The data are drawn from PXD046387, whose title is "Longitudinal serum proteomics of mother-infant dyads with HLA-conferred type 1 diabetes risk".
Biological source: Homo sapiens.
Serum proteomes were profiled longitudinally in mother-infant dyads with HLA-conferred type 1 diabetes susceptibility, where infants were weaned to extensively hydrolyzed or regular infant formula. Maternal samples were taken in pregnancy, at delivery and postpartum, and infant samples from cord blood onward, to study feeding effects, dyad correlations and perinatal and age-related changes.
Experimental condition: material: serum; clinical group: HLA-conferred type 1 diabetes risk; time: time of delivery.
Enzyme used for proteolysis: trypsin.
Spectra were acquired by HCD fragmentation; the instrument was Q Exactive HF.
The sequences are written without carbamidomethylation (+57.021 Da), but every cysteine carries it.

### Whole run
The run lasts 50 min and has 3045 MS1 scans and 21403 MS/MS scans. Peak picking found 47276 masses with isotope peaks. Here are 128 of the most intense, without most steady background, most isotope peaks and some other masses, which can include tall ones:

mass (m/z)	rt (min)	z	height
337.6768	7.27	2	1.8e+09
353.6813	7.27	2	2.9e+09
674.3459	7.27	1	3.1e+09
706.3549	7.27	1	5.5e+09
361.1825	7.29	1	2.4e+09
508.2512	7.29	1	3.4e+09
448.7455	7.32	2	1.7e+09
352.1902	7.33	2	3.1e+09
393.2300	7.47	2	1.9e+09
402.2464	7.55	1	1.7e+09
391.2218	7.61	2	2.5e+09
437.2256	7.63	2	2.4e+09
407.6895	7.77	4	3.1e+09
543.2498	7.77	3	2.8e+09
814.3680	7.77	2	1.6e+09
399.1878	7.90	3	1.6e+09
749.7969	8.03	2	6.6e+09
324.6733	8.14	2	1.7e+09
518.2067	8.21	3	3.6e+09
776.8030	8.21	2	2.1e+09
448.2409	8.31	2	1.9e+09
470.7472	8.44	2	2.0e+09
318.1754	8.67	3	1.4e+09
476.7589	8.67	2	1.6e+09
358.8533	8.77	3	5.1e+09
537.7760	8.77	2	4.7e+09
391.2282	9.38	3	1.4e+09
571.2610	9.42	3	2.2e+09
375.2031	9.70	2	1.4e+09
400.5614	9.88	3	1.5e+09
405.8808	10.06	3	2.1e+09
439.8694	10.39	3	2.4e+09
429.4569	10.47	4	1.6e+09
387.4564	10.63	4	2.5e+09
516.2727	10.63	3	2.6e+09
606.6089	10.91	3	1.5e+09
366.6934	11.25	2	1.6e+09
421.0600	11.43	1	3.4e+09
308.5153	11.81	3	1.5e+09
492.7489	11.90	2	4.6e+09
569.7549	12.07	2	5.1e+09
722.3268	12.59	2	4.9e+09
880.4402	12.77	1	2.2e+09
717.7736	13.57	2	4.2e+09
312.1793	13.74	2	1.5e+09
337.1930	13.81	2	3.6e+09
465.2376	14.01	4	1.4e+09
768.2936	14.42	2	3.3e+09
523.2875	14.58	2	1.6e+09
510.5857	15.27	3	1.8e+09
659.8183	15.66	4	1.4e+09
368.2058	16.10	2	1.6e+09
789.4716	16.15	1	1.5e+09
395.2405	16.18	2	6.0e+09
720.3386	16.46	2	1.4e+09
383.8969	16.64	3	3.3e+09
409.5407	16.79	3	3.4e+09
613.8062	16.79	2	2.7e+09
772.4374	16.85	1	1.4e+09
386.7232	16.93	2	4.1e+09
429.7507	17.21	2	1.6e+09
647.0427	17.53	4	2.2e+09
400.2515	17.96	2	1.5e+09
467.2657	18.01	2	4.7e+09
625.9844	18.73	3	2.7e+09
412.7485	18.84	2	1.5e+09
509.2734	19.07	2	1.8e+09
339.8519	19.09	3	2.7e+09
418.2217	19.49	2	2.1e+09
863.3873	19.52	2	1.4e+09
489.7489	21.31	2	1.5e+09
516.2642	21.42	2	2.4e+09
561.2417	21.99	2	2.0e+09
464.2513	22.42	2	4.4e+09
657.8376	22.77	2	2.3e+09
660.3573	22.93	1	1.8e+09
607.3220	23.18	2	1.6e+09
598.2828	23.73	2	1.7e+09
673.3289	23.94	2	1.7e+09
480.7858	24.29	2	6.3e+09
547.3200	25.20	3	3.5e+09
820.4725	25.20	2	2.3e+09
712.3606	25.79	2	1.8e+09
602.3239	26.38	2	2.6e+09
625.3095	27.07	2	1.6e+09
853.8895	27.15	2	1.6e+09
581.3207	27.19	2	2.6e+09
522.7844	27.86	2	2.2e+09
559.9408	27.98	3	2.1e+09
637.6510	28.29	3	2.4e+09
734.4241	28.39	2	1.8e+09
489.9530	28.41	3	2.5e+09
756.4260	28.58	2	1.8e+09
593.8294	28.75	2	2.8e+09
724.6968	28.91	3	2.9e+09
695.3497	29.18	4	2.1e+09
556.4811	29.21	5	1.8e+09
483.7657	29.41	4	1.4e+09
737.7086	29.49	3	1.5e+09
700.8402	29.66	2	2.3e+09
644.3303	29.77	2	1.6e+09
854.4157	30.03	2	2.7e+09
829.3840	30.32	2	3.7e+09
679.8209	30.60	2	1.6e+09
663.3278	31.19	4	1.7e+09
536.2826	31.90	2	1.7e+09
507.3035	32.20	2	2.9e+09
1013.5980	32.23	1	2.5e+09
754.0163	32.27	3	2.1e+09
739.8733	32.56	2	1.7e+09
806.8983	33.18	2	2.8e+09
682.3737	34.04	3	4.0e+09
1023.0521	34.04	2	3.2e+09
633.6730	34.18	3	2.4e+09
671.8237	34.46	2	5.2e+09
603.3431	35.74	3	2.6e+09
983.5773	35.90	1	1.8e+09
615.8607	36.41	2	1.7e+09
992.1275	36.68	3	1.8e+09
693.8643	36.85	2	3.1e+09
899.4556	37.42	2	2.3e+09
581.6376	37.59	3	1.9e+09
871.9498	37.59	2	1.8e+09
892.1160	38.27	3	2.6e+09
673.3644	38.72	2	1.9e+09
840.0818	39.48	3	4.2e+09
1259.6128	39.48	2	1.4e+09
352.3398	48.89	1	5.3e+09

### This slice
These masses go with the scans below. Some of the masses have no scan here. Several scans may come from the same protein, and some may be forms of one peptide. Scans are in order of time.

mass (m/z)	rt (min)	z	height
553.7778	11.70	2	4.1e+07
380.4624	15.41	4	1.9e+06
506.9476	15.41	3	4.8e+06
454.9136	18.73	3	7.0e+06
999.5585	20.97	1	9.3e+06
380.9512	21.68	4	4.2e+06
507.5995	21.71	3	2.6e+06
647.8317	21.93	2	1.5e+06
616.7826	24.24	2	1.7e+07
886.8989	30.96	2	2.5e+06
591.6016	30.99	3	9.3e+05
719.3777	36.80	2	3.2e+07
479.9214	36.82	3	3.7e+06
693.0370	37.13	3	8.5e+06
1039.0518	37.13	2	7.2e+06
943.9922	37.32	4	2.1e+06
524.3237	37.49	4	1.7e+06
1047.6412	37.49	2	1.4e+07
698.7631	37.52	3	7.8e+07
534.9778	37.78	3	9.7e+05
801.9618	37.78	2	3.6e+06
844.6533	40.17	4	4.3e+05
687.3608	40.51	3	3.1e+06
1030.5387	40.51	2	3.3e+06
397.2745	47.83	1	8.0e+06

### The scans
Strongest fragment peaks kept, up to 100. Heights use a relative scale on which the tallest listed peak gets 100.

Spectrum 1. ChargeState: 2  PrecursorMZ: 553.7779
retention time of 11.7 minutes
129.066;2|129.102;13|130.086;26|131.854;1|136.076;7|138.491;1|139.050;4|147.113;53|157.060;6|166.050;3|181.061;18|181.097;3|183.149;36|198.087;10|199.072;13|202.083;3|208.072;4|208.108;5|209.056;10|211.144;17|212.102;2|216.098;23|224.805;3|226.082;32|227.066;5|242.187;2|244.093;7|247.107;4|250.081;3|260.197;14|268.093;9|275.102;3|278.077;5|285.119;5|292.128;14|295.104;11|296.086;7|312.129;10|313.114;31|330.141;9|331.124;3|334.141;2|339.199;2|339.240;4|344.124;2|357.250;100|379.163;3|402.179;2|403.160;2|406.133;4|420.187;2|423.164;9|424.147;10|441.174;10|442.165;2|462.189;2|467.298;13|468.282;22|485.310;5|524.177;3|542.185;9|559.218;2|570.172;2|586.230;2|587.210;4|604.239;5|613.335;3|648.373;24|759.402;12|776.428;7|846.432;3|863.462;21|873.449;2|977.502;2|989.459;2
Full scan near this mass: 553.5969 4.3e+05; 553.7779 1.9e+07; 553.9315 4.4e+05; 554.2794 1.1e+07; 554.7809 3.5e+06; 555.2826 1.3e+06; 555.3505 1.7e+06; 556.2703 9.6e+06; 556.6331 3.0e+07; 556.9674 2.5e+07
Candidate: ENSQYQPIK
ID confidence: confident
Annotated peaks: 147.11 = y1; 260.20 = y2; 357.25 = y3; 485.31 = y4; 648.37 = y5; 776.43 = y6; 863.46 = y7; 977.50 = y8; 244.09 = b2; 331.12 = b3; 129.10 = y1-H2O; 130.09 = y1-NH3; 242.19 = y2-H2O; 339.24 = y3-H2O; 467.30 = y4-H2O; 468.28 = y4-NH3; 759.40 = y6-NH3; 846.43 = y7-NH3; 226.08 = b2-H2O; 227.07 = b2-NH3; 313.11 = b3-H2O; 441.17 = b4-H2O; 604.24 = b5-H2O; 216.10 = a2; 183.15 = PI-CO internal; 202.08 = NS internal; 211.14 = PI internal; 292.13 = QY internal; 312.13 = NSQ-H2O internal; 330.14 = NSQ internal; 379.16 = SQY internal; 420.19 = QYQ internal; 136.08 = Imm-Y

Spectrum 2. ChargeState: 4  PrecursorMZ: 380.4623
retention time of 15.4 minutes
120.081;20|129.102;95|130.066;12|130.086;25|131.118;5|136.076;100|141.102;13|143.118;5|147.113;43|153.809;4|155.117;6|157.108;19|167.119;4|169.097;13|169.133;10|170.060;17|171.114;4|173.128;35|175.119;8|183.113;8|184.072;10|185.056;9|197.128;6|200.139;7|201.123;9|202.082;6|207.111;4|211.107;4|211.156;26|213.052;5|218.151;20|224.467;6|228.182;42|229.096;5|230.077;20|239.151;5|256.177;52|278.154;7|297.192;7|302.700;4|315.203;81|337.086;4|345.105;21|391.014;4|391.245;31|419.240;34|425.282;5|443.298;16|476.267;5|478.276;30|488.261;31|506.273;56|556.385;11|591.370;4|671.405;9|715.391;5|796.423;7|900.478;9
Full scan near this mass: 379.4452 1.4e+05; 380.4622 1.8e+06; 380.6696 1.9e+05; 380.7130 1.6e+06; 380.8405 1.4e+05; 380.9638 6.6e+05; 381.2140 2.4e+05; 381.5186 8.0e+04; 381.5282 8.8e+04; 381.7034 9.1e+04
Candidate: RVYSLNDDLKPAK
ID confidence: confident
Annotated peaks: 147.11 = y1; 218.15 = y2; 315.20 = y3; 443.30 = y4; 556.39 = y5; 671.41 = y6; 900.48 = y8; 256.18 = b2; 419.24 = b3; 506.27 = b4; 129.10 = y1-H2O; 130.09 = y1-NH3; 200.14 = y2-H2O; 201.12 = y2-NH3; 297.19 = y3-H2O; 239.15 = b2-NH3; 120.08 = b2-NH3++; 488.26 = b4-H2O; 715.39 = b6-H2O; 228.18 = a2; 391.25 = a3; 478.28 = a4; 141.10 = PA-CO internal; 169.10 = PA internal; 202.08 = ND-CO internal; 230.08 = ND internal; 345.11 = NDD internal; 136.08 = Imm-Y

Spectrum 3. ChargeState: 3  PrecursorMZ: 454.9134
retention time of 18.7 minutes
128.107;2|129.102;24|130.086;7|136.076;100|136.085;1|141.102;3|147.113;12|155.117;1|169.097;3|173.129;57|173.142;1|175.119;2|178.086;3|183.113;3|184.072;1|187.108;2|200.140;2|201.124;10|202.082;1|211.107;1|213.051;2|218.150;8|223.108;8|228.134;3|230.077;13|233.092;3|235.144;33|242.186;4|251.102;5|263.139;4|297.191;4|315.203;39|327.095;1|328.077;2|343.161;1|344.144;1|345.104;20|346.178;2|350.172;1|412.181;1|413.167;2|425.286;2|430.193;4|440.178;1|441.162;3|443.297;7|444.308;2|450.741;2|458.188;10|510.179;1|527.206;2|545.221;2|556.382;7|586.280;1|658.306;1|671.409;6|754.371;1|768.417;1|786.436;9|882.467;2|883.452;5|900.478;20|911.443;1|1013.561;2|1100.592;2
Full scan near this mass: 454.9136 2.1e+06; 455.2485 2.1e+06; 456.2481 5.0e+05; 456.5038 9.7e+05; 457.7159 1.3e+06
Compared with scan 2, the neutral mass is about 156.10 Da lighter. The peaks in common include scan 2's y1, y2, y3, y4, y5, y6 and y8. Shifted by that mass: scan 2's b3 to 263.14 (b2 here), b4 to 350.17 (b3 here).
Candidate: VYSLNDDLKPAK
ID confidence: confident
Annotated peaks: 147.11 = y1; 218.15 = y2; 315.20 = y3; 443.30 = y4; 556.38 = y5; 671.41 = y6; 786.44 = y7; 900.48 = y8; 450.74 = y8++; 1013.56 = y9; 1100.59 = y10; 263.14 = b2; 350.17 = b3; 129.10 = y1-H2O; 130.09 = y1-NH3; 200.14 = y2-H2O; 201.12 = y2-NH3; 297.19 = y3-H2O; 425.29 = y4-H2O; 768.42 = y7-H2O; 882.47 = y8-H2O; 883.45 = y8-NH3; 235.14 = a2; 141.10 = PA-CO internal; 169.10 = PA internal; 202.08 = ND-CO internal; 223.11 = YS-CO internal; 228.13 = LN internal; 230.08 = ND internal; 233.09 = YS-H2O internal; 242.19 = LK internal; 251.10 = YS internal; 343.16 = LND internal; 344.14 = DDL internal; 345.10 = NDD internal; 430.19 = SLND internal; 458.19 = LNDD internal; 136.08 = Imm-Y

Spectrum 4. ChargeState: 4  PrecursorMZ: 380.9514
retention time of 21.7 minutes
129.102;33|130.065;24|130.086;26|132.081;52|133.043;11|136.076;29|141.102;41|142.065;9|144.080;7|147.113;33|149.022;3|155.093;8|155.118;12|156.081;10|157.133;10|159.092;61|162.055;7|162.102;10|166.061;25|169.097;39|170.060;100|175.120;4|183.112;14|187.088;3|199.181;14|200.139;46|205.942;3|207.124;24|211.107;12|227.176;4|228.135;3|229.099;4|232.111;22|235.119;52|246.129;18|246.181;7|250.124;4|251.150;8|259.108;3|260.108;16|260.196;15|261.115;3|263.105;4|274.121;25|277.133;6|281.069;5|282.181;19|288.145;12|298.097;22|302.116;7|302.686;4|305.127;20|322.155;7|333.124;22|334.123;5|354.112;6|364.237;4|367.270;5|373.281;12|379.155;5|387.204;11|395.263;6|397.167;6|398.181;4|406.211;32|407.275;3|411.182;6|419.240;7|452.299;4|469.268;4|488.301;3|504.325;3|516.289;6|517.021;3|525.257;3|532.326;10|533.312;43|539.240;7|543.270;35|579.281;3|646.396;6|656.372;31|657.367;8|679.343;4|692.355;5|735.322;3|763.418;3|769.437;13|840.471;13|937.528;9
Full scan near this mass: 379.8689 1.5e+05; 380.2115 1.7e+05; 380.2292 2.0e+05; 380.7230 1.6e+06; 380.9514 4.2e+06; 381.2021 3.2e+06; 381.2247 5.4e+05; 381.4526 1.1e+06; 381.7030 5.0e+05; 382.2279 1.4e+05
Candidate: WYPHPALIHCVK
ID confidence: confident
Annotated peaks: 147.11 = y1; 246.18 = y2; 406.21 = y3; 543.27 = y4; 769.44 = y6; 840.47 = y7; 937.53 = y8; 469.27 = y8++; 129.10 = y1-H2O; 130.09 = y1-NH3; 525.26 = y4-H2O; 322.16 = a2; 282.18 = PAL internal; 364.24 = LIH internal; 395.26 = PALI internal; 397.17 = HCV internal; 398.18 = YPH internal; 411.18 = IHC internal; 419.24 = HPAL internal; 516.29 = PHPAL internal; 532.33 = PALIH internal; 692.36 = PALIHC internal; 133.04 = Imm-C(cam); 136.08 = Imm-Y; 159.09 = Imm-W

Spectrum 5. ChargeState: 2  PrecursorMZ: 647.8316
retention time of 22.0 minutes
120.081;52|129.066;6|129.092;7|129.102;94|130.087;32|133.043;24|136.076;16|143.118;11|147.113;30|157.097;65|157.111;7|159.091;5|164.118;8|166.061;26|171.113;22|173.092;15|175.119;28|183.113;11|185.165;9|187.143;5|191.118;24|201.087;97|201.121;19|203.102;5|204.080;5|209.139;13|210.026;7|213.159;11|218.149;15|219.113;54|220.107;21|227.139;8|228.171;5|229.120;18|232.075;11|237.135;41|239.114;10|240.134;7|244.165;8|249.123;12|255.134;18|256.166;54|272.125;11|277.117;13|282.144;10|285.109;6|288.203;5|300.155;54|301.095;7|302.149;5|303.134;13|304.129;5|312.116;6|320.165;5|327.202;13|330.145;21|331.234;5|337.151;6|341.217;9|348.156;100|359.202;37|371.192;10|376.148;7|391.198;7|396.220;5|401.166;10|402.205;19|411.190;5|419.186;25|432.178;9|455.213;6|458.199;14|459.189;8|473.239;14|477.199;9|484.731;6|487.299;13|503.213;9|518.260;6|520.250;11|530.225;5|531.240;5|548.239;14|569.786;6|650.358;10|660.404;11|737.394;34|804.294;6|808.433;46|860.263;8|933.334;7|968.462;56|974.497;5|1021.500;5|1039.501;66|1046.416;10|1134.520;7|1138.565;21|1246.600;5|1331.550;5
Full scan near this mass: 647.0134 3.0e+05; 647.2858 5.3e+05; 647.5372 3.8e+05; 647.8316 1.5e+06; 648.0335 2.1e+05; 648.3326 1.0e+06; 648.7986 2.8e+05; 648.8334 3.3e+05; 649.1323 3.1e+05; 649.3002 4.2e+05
Candidate: [Carbamyl]-IVACASYKPSR
ID confidence: fairly confident
Annotated peaks: 175.12 = y1; 359.20 = y3; 487.30 = y4; 650.36 = y5; 737.39 = y6; 808.43 = y7; 968.46 = y8; 484.73 = y8++; 1039.50 = y9; 520.25 = y9++; 1138.57 = y10; 569.79 = y10++; 157.10 = b1; 256.17 = b2; 327.20 = b3; 1021.50 = y9-H2O; 129.10 = a1; 228.17 = a2; 133.04 = Imm-C(cam); 136.08 = Imm-Y

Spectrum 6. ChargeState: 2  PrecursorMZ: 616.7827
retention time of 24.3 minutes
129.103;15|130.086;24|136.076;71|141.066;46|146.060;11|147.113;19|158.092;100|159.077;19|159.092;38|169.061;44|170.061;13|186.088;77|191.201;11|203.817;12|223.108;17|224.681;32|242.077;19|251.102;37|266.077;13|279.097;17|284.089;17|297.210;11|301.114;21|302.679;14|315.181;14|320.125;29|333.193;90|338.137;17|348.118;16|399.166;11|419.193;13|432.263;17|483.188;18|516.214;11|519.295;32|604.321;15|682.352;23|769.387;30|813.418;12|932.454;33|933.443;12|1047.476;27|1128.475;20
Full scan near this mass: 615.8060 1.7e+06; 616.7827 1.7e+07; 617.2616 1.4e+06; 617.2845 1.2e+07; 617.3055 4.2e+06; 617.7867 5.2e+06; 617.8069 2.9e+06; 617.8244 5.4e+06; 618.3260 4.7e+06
Candidate: NADYSYSVWK
ID confidence: confident
Annotated peaks: 147.11 = y1; 333.19 = y2; 432.26 = y3; 519.30 = y4; 682.35 = y5; 769.39 = y6; 932.45 = y7; 1047.48 = y8; 186.09 = b2; 301.11 = b3; 129.10 = y1-H2O; 130.09 = y1-NH3; 315.18 = y2-H2O; 169.06 = b2-NH3; 284.09 = b3-NH3; 158.09 = a2; 223.11 = YS-CO internal; 251.10 = YS internal; 279.10 = DY internal; 320.13 = SYS-H2O internal; 338.14 = SYS internal; 136.08 = Imm-Y; 159.09 = Imm-W

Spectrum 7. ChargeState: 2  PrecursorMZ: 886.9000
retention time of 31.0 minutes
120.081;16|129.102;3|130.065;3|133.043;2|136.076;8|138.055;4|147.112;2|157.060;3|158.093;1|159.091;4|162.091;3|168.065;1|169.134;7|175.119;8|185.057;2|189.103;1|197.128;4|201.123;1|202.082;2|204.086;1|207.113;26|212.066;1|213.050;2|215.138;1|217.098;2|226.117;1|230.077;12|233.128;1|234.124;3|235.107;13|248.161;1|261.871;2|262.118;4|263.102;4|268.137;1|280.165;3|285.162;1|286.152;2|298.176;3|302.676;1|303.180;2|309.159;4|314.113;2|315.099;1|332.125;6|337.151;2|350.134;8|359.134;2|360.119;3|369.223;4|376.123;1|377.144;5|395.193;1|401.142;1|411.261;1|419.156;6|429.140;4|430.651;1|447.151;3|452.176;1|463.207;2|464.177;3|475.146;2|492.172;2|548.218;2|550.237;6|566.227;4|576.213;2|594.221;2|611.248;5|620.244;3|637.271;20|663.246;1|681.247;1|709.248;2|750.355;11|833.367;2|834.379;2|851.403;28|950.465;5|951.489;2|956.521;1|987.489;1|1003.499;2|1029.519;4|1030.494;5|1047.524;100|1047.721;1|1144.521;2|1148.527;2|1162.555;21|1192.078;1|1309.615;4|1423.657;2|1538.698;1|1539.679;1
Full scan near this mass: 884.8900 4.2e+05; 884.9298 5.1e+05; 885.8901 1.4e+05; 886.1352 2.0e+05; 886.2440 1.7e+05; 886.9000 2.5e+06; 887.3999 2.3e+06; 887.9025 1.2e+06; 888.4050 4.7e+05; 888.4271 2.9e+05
Candidate: SFDNFDPVTLSSCQR
ID confidence: confident
Annotated peaks: 175.12 = y1; 303.18 = y2; 463.21 = y3; 550.24 = y4; 637.27 = y5; 750.36 = y6; 851.40 = y7; 950.47 = y8; 1047.52 = y9; 1162.56 = y10; 1309.62 = y11; 1423.66 = y12; 1538.70 = y13; 235.11 = b2; 350.13 = b3; 464.18 = b4; 611.25 = b5; 158.09 = y1-NH3; 286.15 = y2-NH3; 620.24 = y5-NH3; 834.38 = y7-NH3; 1029.52 = y9-H2O; 1030.49 = y9-NH3; 217.10 = b2-H2O; 332.13 = b3-H2O; 447.15 = b4-NH3; 594.22 = b5-NH3; 709.25 = b6-NH3; 207.11 = a2; 169.13 = PV-CO internal; 197.13 = PV internal; 201.12 = VT internal; 202.08 = DN-CO internal; 215.14 = TL internal; 230.08 = DN internal; 234.12 = NF-CO internal; 262.12 = NF internal; 263.10 = FD internal; 280.17 = PVT-H2O internal; 298.18 = PVT internal; 377.14 = FDN internal; 411.26 = PVTL internal; 492.17 = DNFD internal; 120.08 = Imm-F; 133.04 = Imm-C(cam)

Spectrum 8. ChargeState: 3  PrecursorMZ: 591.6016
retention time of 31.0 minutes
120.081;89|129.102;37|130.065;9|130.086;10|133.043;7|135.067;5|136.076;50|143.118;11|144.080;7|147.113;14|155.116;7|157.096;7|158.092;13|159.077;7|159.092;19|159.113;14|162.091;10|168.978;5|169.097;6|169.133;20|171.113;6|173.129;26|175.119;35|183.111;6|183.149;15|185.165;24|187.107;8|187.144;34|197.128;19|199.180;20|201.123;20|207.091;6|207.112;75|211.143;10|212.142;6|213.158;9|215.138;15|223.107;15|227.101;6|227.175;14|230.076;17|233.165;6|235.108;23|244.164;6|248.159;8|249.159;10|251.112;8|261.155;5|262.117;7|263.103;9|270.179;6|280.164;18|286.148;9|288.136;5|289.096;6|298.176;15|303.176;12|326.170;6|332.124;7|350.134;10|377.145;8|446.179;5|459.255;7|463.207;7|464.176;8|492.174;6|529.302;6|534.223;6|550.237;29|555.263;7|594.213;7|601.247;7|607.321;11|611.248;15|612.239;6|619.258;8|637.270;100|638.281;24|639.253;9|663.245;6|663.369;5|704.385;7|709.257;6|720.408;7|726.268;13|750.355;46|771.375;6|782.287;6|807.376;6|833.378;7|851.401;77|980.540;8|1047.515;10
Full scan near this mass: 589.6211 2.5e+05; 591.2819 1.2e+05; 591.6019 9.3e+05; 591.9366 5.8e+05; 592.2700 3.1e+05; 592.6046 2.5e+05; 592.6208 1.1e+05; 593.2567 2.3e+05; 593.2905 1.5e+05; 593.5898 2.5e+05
The same neutral mass as scan 7, at another charge and at about the same time. Recurring here: scan 7's y1, y2, y3, y4, y5, y6, y7 and y9.
Candidate: SFDNFDPVTLSSCQR
ID confidence: confident
Annotated peaks: 175.12 = y1; 303.18 = y2; 463.21 = y3; 550.24 = y4; 637.27 = y5; 750.36 = y6; 851.40 = y7; 1047.52 = y9; 235.11 = b2; 350.13 = b3; 464.18 = b4; 611.25 = b5; 726.27 = b6; 158.09 = y1-NH3; 286.15 = y2-NH3; 446.18 = y3-NH3; 619.26 = y5-H2O; 833.38 = y7-H2O; 332.12 = b3-H2O; 594.21 = b5-NH3; 207.11 = a2; 169.13 = PV-CO internal; 173.13 = VT-CO internal; 183.11 = VT-H2O internal; 187.14 = TL-CO internal; 197.13 = PV internal; 201.12 = VT internal; 215.14 = TL internal; 230.08 = DN internal; 262.12 = NF internal; 263.10 = FD internal; 280.16 = PVT-H2O internal; 289.10 = CQ internal; 298.18 = PVT internal; 377.15 = FDN internal; 492.17 = DNFD internal; 120.08 = Imm-F; 133.04 = Imm-C(cam)

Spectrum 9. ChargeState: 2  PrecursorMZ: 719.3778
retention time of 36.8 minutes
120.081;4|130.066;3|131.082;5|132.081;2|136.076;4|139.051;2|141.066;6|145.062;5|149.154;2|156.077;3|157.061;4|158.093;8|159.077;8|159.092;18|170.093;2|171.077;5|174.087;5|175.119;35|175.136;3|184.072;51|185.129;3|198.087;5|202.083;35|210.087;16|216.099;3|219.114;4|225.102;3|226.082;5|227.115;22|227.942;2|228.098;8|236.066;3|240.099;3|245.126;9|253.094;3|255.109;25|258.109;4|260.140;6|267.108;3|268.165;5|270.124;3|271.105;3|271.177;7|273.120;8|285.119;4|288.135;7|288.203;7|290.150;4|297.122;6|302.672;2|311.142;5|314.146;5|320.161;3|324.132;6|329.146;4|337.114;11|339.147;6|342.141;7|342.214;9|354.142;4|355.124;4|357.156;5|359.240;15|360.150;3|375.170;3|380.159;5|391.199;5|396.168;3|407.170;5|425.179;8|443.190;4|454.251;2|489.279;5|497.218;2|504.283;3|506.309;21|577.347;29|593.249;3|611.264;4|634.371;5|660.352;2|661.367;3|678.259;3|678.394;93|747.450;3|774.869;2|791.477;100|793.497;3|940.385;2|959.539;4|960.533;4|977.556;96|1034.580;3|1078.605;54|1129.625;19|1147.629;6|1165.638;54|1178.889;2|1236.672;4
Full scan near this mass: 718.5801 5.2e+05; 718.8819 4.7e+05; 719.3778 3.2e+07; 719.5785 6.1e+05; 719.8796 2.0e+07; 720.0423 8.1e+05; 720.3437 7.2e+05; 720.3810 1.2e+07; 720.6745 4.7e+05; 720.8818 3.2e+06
Candidate: GGSASTWLTAFALR
ID confidence: confident
Annotated peaks: 175.12 = y1; 288.20 = y2; 359.24 = y3; 506.31 = y4; 577.35 = y5; 678.39 = y6; 791.48 = y7; 977.56 = y8; 489.28 = y8++; 1078.61 = y9; 1165.64 = y10; 1236.67 = y11; 202.08 = b3; 273.12 = b4; 360.15 = b5; 158.09 = y1-NH3; 271.18 = y2-NH3; 342.21 = y3-NH3; 661.37 = y6-NH3; 959.54 = y8-H2O; 960.53 = y8-NH3; 1147.63 = y10-H2O; 184.07 = b3-H2O; 255.11 = b4-H2O; 342.14 = b5-H2O; 443.19 = b6-H2O; 174.09 = a3; 245.13 = a4; 131.08 = SA-CO internal; 141.07 = SA-H2O internal; 145.06 = GS internal; 159.08 = SA internal; 185.13 = AL internal; 198.09 = GSA-H2O internal; 216.10 = GSA internal; 219.11 = AF internal; 260.14 = TW-CO internal; 270.12 = TW-H2O internal; 288.14 = TW internal; 290.15 = AFA internal; 320.16 = TAF internal; 357.16 = STW-H2O internal; 375.17 = STW internal; 391.20 = TAFA internal; 120.08 = Imm-F; 159.09 = Imm-W

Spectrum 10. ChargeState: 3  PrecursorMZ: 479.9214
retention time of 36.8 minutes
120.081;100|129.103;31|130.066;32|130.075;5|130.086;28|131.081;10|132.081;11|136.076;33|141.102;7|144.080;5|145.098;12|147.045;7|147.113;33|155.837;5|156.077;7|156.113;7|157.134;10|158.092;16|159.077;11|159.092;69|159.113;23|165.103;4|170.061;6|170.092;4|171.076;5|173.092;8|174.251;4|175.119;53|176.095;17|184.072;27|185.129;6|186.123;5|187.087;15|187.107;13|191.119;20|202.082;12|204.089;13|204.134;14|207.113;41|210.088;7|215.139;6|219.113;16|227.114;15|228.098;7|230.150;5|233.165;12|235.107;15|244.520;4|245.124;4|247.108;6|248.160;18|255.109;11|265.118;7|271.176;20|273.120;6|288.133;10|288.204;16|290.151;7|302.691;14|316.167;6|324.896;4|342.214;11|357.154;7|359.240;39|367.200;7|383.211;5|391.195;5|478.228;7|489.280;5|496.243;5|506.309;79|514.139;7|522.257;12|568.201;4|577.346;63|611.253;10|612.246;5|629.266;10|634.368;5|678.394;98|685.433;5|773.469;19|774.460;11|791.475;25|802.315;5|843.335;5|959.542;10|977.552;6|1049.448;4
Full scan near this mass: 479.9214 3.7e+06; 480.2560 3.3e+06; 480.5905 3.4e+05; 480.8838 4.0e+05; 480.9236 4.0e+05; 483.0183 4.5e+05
The same neutral mass as scan 9, at another charge and at about the same time. The peaks in common include that scan's y2, y3, y4, y5, y6, y7, y8 and y8++.
Candidate: GGSASTWLTAFALR
ID confidence: confident
Annotated peaks: 175.12 = y1; 288.20 = y2; 359.24 = y3; 506.31 = y4; 577.35 = y5; 678.39 = y6; 791.48 = y7; 977.55 = y8; 489.28 = y8++; 202.08 = b3; 273.12 = b4; 158.09 = y1-NH3; 271.18 = y2-NH3; 342.21 = y3-NH3; 773.47 = y7-H2O; 774.46 = y7-NH3; 959.54 = y8-H2O; 184.07 = b3-H2O; 255.11 = b4-H2O; 629.27 = b7-H2O; 245.12 = a4; 131.08 = SA-CO internal; 145.10 = TA-CO internal; 157.13 = AL-CO internal; 159.08 = SA internal; 173.09 = TA internal; 185.13 = AL internal; 191.12 = AF-CO internal; 215.14 = LT internal; 219.11 = AF internal; 288.13 = TW internal; 290.15 = AFA internal; 391.20 = TAFA internal; 120.08 = Imm-F; 159.09 = Imm-W

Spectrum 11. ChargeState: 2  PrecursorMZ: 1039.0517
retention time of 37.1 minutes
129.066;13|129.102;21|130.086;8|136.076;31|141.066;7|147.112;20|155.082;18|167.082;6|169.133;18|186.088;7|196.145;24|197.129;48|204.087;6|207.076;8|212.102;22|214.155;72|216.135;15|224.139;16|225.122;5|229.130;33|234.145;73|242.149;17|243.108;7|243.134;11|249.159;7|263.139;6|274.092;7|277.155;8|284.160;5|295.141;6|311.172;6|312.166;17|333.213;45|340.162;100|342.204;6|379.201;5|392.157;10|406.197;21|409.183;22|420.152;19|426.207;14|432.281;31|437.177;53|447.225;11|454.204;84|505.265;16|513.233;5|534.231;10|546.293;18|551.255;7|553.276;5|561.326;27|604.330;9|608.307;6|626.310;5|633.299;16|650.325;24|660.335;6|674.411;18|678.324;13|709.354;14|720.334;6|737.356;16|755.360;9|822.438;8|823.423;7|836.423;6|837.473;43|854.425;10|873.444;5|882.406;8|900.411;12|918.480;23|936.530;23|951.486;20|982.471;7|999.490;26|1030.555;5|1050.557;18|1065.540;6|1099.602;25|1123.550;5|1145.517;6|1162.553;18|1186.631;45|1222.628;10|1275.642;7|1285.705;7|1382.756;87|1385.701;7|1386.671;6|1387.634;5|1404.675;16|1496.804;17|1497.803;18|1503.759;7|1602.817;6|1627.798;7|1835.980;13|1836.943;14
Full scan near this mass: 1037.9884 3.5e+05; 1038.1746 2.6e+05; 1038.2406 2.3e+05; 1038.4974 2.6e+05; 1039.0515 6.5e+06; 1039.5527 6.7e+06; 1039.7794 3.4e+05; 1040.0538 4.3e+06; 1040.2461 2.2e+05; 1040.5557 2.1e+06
Candidate: QLPGGQNPVSYVYLEVVSK
ID confidence: confident
Annotated peaks: 147.11 = y1; 234.15 = y2; 333.21 = y3; 432.28 = y4; 561.33 = y5; 674.41 = y6; 837.47 = y7; 936.53 = y8; 1099.60 = y9; 1186.63 = y10; 1285.71 = y11; 1382.76 = y12; 1496.80 = y13; 918.48 = y17++; 242.15 = b2; 129.10 = y1-H2O; 130.09 = y1-NH3; 216.14 = y2-H2O; 224.14 = b2-H2O; 225.12 = b2-NH3; 379.20 = b4-NH3; 678.32 = b7-NH3; 1123.55 = b11-H2O; 1222.63 = b12-H2O; 1385.70 = b13-H2O; 1386.67 = b13-NH3; 1627.80 = b15-H2O; 214.16 = a2; 155.08 = PG internal; 169.13 = PV-CO internal; 186.09 = GQ internal; 197.13 = PV internal; 212.10 = NP internal; 243.11 = QN internal; 243.13 = LE internal; 249.16 = YL-CO internal; 263.14 = YV internal; 277.16 = YL internal; 284.16 = PVS internal; 311.17 = NPV internal; 340.16 = QNP internal; 342.20 = LEV internal; 406.20 = YLE internal; 447.23 = PVSY internal; 454.20 = PGGQN internal; 505.27 = VYLE internal; 513.23 = SYVY internal; 546.29 = PVSYV internal; 551.26 = PGGQNP internal; 709.35 = PVSYVY internal; 136.08 = Imm-Y; 1497.80 = y13 M+1

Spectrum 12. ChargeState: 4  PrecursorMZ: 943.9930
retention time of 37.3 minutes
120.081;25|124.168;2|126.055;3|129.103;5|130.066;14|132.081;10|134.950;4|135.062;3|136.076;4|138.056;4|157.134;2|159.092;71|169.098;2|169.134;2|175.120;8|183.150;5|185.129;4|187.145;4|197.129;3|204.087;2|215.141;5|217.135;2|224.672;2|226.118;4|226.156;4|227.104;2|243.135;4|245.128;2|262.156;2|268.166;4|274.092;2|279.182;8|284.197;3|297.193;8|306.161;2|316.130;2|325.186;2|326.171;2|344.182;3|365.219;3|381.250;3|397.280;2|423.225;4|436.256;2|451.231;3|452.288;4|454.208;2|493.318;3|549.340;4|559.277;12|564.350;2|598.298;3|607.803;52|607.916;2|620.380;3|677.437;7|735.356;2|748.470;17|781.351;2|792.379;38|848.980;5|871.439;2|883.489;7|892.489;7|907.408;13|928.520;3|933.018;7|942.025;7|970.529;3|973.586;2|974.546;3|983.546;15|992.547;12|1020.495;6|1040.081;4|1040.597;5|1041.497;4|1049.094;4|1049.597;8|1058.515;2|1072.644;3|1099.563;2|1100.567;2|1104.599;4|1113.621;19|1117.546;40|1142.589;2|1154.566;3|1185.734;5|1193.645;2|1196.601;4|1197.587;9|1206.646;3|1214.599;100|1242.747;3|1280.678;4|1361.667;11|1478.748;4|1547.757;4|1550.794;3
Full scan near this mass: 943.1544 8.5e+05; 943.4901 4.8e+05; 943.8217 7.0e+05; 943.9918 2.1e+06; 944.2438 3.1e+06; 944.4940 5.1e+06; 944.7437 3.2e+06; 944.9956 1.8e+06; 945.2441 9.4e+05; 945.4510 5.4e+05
Candidate: KPAPVALAPQVLGHTTDSVTLEWFPPIDGHFFER
ID confidence: confident
Annotated peaks: 175.12 = y1; 451.23 = y3; 226.12 = y3++; 598.30 = y4; 735.36 = y5; 792.38 = y6; 907.41 = y7; 454.21 = y7++; 1020.50 = y8; 1117.55 = y9; 559.28 = y9++; 1214.60 = y10; 607.80 = y10++; 1361.67 = y11; 1547.76 = y12; 1197.59 = y20++; 226.16 = b2; 297.19 = b3; 493.32 = b5; 564.35 = b6; 677.44 = b7; 748.47 = b8; 973.59 = b10; 1072.64 = b11; 1185.73 = b12; 1242.75 = b13; 848.98 = b17++; 892.49 = b18++; 942.03 = b19++; 992.55 = b20++; 1049.09 = b21++; 1113.62 = b22++; 1206.65 = b23++; 1196.60 = y10-H2O; 279.18 = b3-H2O; 883.49 = b18-H2O++; 933.02 = b19-H2O++; 983.55 = b20-H2O++; 1040.08 = b21-H2O++; 1104.60 = b22-H2O++; 157.13 = AL-CO internal; 169.10 = PA internal; 169.13 = PV-CO internal; 185.13 = AL internal; 187.15 = TL-CO internal; 197.13 = PV internal; 215.14 = TL internal; 217.14 = FP-CO internal; 243.14 = LE internal; 245.13 = FP internal; 268.17 = APV internal; 284.20 = VAL internal; 316.13 = EW internal; 325.19 = PQV internal; 326.17 = PID internal; 344.18 = TLE internal; 365.22 = PAPV internal; 381.25 = PVAL internal; 423.23 = PPID internal; 436.26 = PAPVA internal; 452.29 = PVALA internal; 549.34 = PAPVAL internal; 120.08 = Imm-F; 159.09 = Imm-W; 1049.60 = b21++ M+1

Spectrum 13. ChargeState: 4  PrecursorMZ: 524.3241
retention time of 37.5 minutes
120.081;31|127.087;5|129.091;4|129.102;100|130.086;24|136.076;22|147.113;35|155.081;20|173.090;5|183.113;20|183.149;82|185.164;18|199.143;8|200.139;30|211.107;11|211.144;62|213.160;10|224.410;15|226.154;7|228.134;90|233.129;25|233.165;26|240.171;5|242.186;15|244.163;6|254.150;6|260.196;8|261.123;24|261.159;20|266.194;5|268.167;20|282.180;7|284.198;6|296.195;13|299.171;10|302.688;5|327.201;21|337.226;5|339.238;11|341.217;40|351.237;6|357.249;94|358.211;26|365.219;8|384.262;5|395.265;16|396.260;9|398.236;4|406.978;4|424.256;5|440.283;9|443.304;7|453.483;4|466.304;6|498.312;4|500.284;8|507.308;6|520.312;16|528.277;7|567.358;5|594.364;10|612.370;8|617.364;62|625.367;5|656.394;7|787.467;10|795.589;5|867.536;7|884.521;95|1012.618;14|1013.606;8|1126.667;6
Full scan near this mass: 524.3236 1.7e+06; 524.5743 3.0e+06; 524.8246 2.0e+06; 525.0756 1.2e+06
Candidate: LNLVATPLFLKPGIPYPIK
ID confidence: confident
Annotated peaks: 147.11 = y1; 260.20 = y2; 357.25 = y3; 520.31 = y4; 617.36 = y5; 787.47 = y7; 884.52 = y8; 1012.62 = y9; 228.13 = b2; 341.22 = b3; 440.28 = b4; 612.37 = b6; 129.10 = y1-H2O; 130.09 = y1-NH3; 242.19 = y2-H2O; 339.24 = y3-H2O; 211.11 = b2-NH3; 594.36 = b6-H2O; 200.14 = a2; 127.09 = PG-CO internal; 155.08 = PG internal; 173.09 = AT internal; 183.15 = PL-CO internal; 185.16 = LV-CO internal; 211.14 = PL internal; 213.16 = LV internal; 226.15 = KP internal; 233.13 = PY-CO internal; 233.17 = LF-CO internal; 261.12 = PY internal; 261.16 = LF internal; 268.17 = PGI internal; 284.20 = LVA internal; 327.20 = NLV internal; 358.21 = PLF internal; 365.22 = PGIP internal; 396.26 = LKPG internal; 398.24 = NLVA internal; 528.28 = PGIPY internal; 120.08 = Imm-F; 136.08 = Imm-Y

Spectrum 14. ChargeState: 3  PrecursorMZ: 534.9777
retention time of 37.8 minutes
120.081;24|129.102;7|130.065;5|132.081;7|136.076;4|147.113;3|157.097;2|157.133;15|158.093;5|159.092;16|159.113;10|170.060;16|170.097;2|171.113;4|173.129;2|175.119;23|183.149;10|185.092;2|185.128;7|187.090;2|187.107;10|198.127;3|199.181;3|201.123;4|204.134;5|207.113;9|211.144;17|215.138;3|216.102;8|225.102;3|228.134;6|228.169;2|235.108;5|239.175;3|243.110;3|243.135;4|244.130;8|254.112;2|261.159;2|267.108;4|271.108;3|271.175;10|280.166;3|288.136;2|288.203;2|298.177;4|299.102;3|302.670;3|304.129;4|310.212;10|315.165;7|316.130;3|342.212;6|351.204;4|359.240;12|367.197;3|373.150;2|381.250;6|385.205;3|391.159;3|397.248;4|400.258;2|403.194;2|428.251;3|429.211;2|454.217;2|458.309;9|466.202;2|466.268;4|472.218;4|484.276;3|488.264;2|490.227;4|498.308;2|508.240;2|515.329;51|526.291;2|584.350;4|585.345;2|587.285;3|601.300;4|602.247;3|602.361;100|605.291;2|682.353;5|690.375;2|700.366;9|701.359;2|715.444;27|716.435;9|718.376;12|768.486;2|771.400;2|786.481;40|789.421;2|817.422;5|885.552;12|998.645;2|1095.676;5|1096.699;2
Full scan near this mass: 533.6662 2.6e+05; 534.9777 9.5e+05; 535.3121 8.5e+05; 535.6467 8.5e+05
Candidate: VSFSSPLVAISGVALR
ID confidence: confident
Annotated peaks: 175.12 = y1; 288.20 = y2; 359.24 = y3; 458.31 = y4; 515.33 = y5; 602.36 = y6; 715.44 = y7; 786.48 = y8; 885.55 = y9; 1095.68 = y11; 187.11 = b2; 508.24 = b5; 605.29 = b6; 718.38 = b7; 158.09 = y1-NH3; 271.18 = y2-NH3; 342.21 = y3-NH3; 498.31 = y5-NH3; 584.35 = y6-H2O; 403.19 = b4-H2O; 490.23 = b5-H2O; 587.29 = b6-H2O; 700.37 = b7-H2O; 159.11 = a2; 129.10 = GV-CO internal; 157.10 = GV internal; 157.13 = AI-CO internal; 171.11 = VA internal; 173.13 = IS-CO internal; 183.15 = PL-CO internal; 185.09 = SP internal; 185.13 = AI internal; 201.12 = IS internal; 207.11 = SF-CO internal; 211.14 = PL internal; 228.13 = GVA internal; 235.11 = SF internal; 244.13 = SGV internal; 280.17 = SPL-H2O internal; 298.18 = SPL internal; 310.21 = PLV internal; 315.17 = SGVA internal; 381.25 = PLVA internal; 385.21 = SSPL internal; 120.08 = Imm-F

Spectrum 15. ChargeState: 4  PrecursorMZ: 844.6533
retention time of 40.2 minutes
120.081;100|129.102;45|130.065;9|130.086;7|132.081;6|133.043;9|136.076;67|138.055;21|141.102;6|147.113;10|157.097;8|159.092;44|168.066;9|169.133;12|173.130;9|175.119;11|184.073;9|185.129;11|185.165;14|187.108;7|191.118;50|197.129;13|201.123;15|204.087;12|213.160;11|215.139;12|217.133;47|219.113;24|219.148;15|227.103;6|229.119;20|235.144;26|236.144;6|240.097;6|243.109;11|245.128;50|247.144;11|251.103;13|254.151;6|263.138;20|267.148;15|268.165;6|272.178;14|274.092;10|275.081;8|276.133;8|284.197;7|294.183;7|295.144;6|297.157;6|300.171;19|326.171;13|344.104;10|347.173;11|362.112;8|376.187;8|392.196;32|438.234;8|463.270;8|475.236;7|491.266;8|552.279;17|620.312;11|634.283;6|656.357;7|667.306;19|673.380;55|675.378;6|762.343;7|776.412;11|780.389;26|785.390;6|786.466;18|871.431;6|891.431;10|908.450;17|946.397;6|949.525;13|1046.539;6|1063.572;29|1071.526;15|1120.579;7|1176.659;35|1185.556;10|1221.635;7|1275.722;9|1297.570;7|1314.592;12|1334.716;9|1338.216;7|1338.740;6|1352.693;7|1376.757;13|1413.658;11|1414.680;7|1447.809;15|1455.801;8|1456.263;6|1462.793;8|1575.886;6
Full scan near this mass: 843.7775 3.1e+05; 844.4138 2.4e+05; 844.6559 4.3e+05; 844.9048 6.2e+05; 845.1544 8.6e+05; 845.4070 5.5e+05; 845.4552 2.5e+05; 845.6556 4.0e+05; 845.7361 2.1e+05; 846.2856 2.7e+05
Candidate: YVEQNQNSICNSLLWLVENYQLDNGSFK
ID confidence: confident
Annotated peaks: 147.11 = y1; 294.18 = y2; 438.23 = y4; 552.28 = y5; 667.31 = y6; 780.39 = y7; 908.45 = y8; 1185.56 = y10; 1314.59 = y11; 1413.66 = y12; 263.14 = b2; 634.28 = b5; 762.34 = b6; 129.10 = y1-H2O; 130.09 = y1-NH3; 891.43 = y8-NH3; 1297.57 = y11-NH3; 245.13 = b2-H2O; 946.40 = b8-NH3; 235.14 = a2; 344.10 = CNS-H2O internal; 362.11 = CNS internal; 120.08 = Imm-F; 133.04 = Imm-C(cam); 136.08 = Imm-Y; 159.09 = Imm-W

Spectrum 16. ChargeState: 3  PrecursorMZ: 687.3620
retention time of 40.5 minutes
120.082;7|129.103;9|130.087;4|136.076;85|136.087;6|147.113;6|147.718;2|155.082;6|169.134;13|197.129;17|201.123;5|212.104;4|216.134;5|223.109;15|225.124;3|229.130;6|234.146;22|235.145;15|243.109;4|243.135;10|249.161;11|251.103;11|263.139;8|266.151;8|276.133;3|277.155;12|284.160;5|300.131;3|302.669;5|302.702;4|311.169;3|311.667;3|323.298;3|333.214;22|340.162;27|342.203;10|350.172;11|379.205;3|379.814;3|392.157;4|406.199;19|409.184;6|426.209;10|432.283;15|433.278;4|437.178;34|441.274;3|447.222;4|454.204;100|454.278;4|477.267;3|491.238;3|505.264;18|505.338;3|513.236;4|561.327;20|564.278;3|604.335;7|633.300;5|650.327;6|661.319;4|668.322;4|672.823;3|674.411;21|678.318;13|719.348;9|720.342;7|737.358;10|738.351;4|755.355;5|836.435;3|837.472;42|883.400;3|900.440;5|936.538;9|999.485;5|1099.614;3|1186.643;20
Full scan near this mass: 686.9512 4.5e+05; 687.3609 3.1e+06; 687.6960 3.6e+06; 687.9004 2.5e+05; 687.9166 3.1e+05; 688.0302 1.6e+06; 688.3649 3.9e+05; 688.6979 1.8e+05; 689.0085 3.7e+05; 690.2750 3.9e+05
Against scan 11, this peptide measures about 17.02 Da lighter. Recurring here: scan 11's y3, y4, y5, y6, y7, y8, y9 and y10. Moved by the same mass: that scan's b2 to 225.12.
Candidate: [Gln->pyro-Glu]-QLPGGQNPVSYVYLEVVSK
ID confidence: confident
Annotated peaks: 147.11 = y1; 234.15 = y2; 333.21 = y3; 432.28 = y4; 561.33 = y5; 674.41 = y6; 837.47 = y7; 936.54 = y8; 1099.61 = y9; 1186.64 = y10; 225.12 = b2; 379.21 = b4; 564.28 = b6; 678.32 = b7; 129.10 = y1-H2O; 130.09 = y1-NH3; 216.13 = y2-H2O; 197.13 = a2; 650.33 = a7; 212.10 = PGG internal; 243.11 = GGQ internal; 266.15 = PVS-H2O internal; 284.16 = PVS internal; 300.13 = GQN internal; 340.16 = QNP internal; 342.20 = LEV internal; 350.17 = VSY internal; 406.20 = YLE internal; 441.27 = LEVV internal; 447.22 = PVSY internal; 454.20 = PGGQN internal; 505.26 = VYLE internal; 513.24 = SYVY internal; 136.08 = Imm-Y

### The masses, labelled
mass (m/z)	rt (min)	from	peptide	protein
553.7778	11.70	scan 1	ENSQYQPIK	C5
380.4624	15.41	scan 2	RVYSLNDDLKPAK	C5
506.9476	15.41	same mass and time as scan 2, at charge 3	RVYSLNDDLKPAK	C5
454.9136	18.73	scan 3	VYSLNDDLKPAK	C5
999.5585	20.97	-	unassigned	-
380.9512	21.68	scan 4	WYPHPALIHCVK	PAPPA
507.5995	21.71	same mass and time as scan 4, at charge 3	WYPHPALIHCVK	PAPPA
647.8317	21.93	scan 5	[Carbamyl]-IVACASYKPSR	C5
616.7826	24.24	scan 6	NADYSYSVWK	C5
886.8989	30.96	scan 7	SFDNFDPVTLSSCQR	PAPPA
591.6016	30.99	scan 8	SFDNFDPVTLSSCQR	PAPPA
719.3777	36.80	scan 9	GGSASTWLTAFALR	C5
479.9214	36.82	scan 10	GGSASTWLTAFALR	C5
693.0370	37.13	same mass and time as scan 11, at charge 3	QLPGGQNPVSYVYLEVVSK	C5
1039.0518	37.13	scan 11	QLPGGQNPVSYVYLEVVSK	C5
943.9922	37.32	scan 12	KPAPVALAPQVLGHTTDSVTLEWFPPIDGHFFER	PAPPA
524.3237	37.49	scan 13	LNLVATPLFLKPGIPYPIK	C5
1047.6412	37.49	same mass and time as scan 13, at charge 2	LNLVATPLFLKPGIPYPIK	C5
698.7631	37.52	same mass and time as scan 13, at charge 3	LNLVATPLFLKPGIPYPIK	C5
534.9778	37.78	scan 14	VSFSSPLVAISGVALR	PAPPA
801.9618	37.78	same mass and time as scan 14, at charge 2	VSFSSPLVAISGVALR	PAPPA
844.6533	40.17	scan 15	YVEQNQNSICNSLLWLVENYQLDNGSFK	C5
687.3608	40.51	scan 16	[Gln->pyro-Glu]-QLPGGQNPVSYVYLEVVSK	C5
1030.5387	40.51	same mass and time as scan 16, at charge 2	[Gln->pyro-Glu]-QLPGGQNPVSYVYLEVVSK	C5
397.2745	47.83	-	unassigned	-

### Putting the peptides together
- Scans 1, 2, 3, 5, 6, 9, 10, 11, 13, 15 and 16: 9 peptides of Complement C5 (C5, P01031). These scans cover residues 91-109, 144-156, 354-372, 1061-1084, 1092-1128 and 1402-1412 of its 1676 residues.
- Scans 4, 7, 8, 12 and 14: 4 peptides of Pappalysin-1 (PAPPA, Q13219). These scans cover residues 671-704, 1164-1194 and 1545-1556 of its 1627 residues.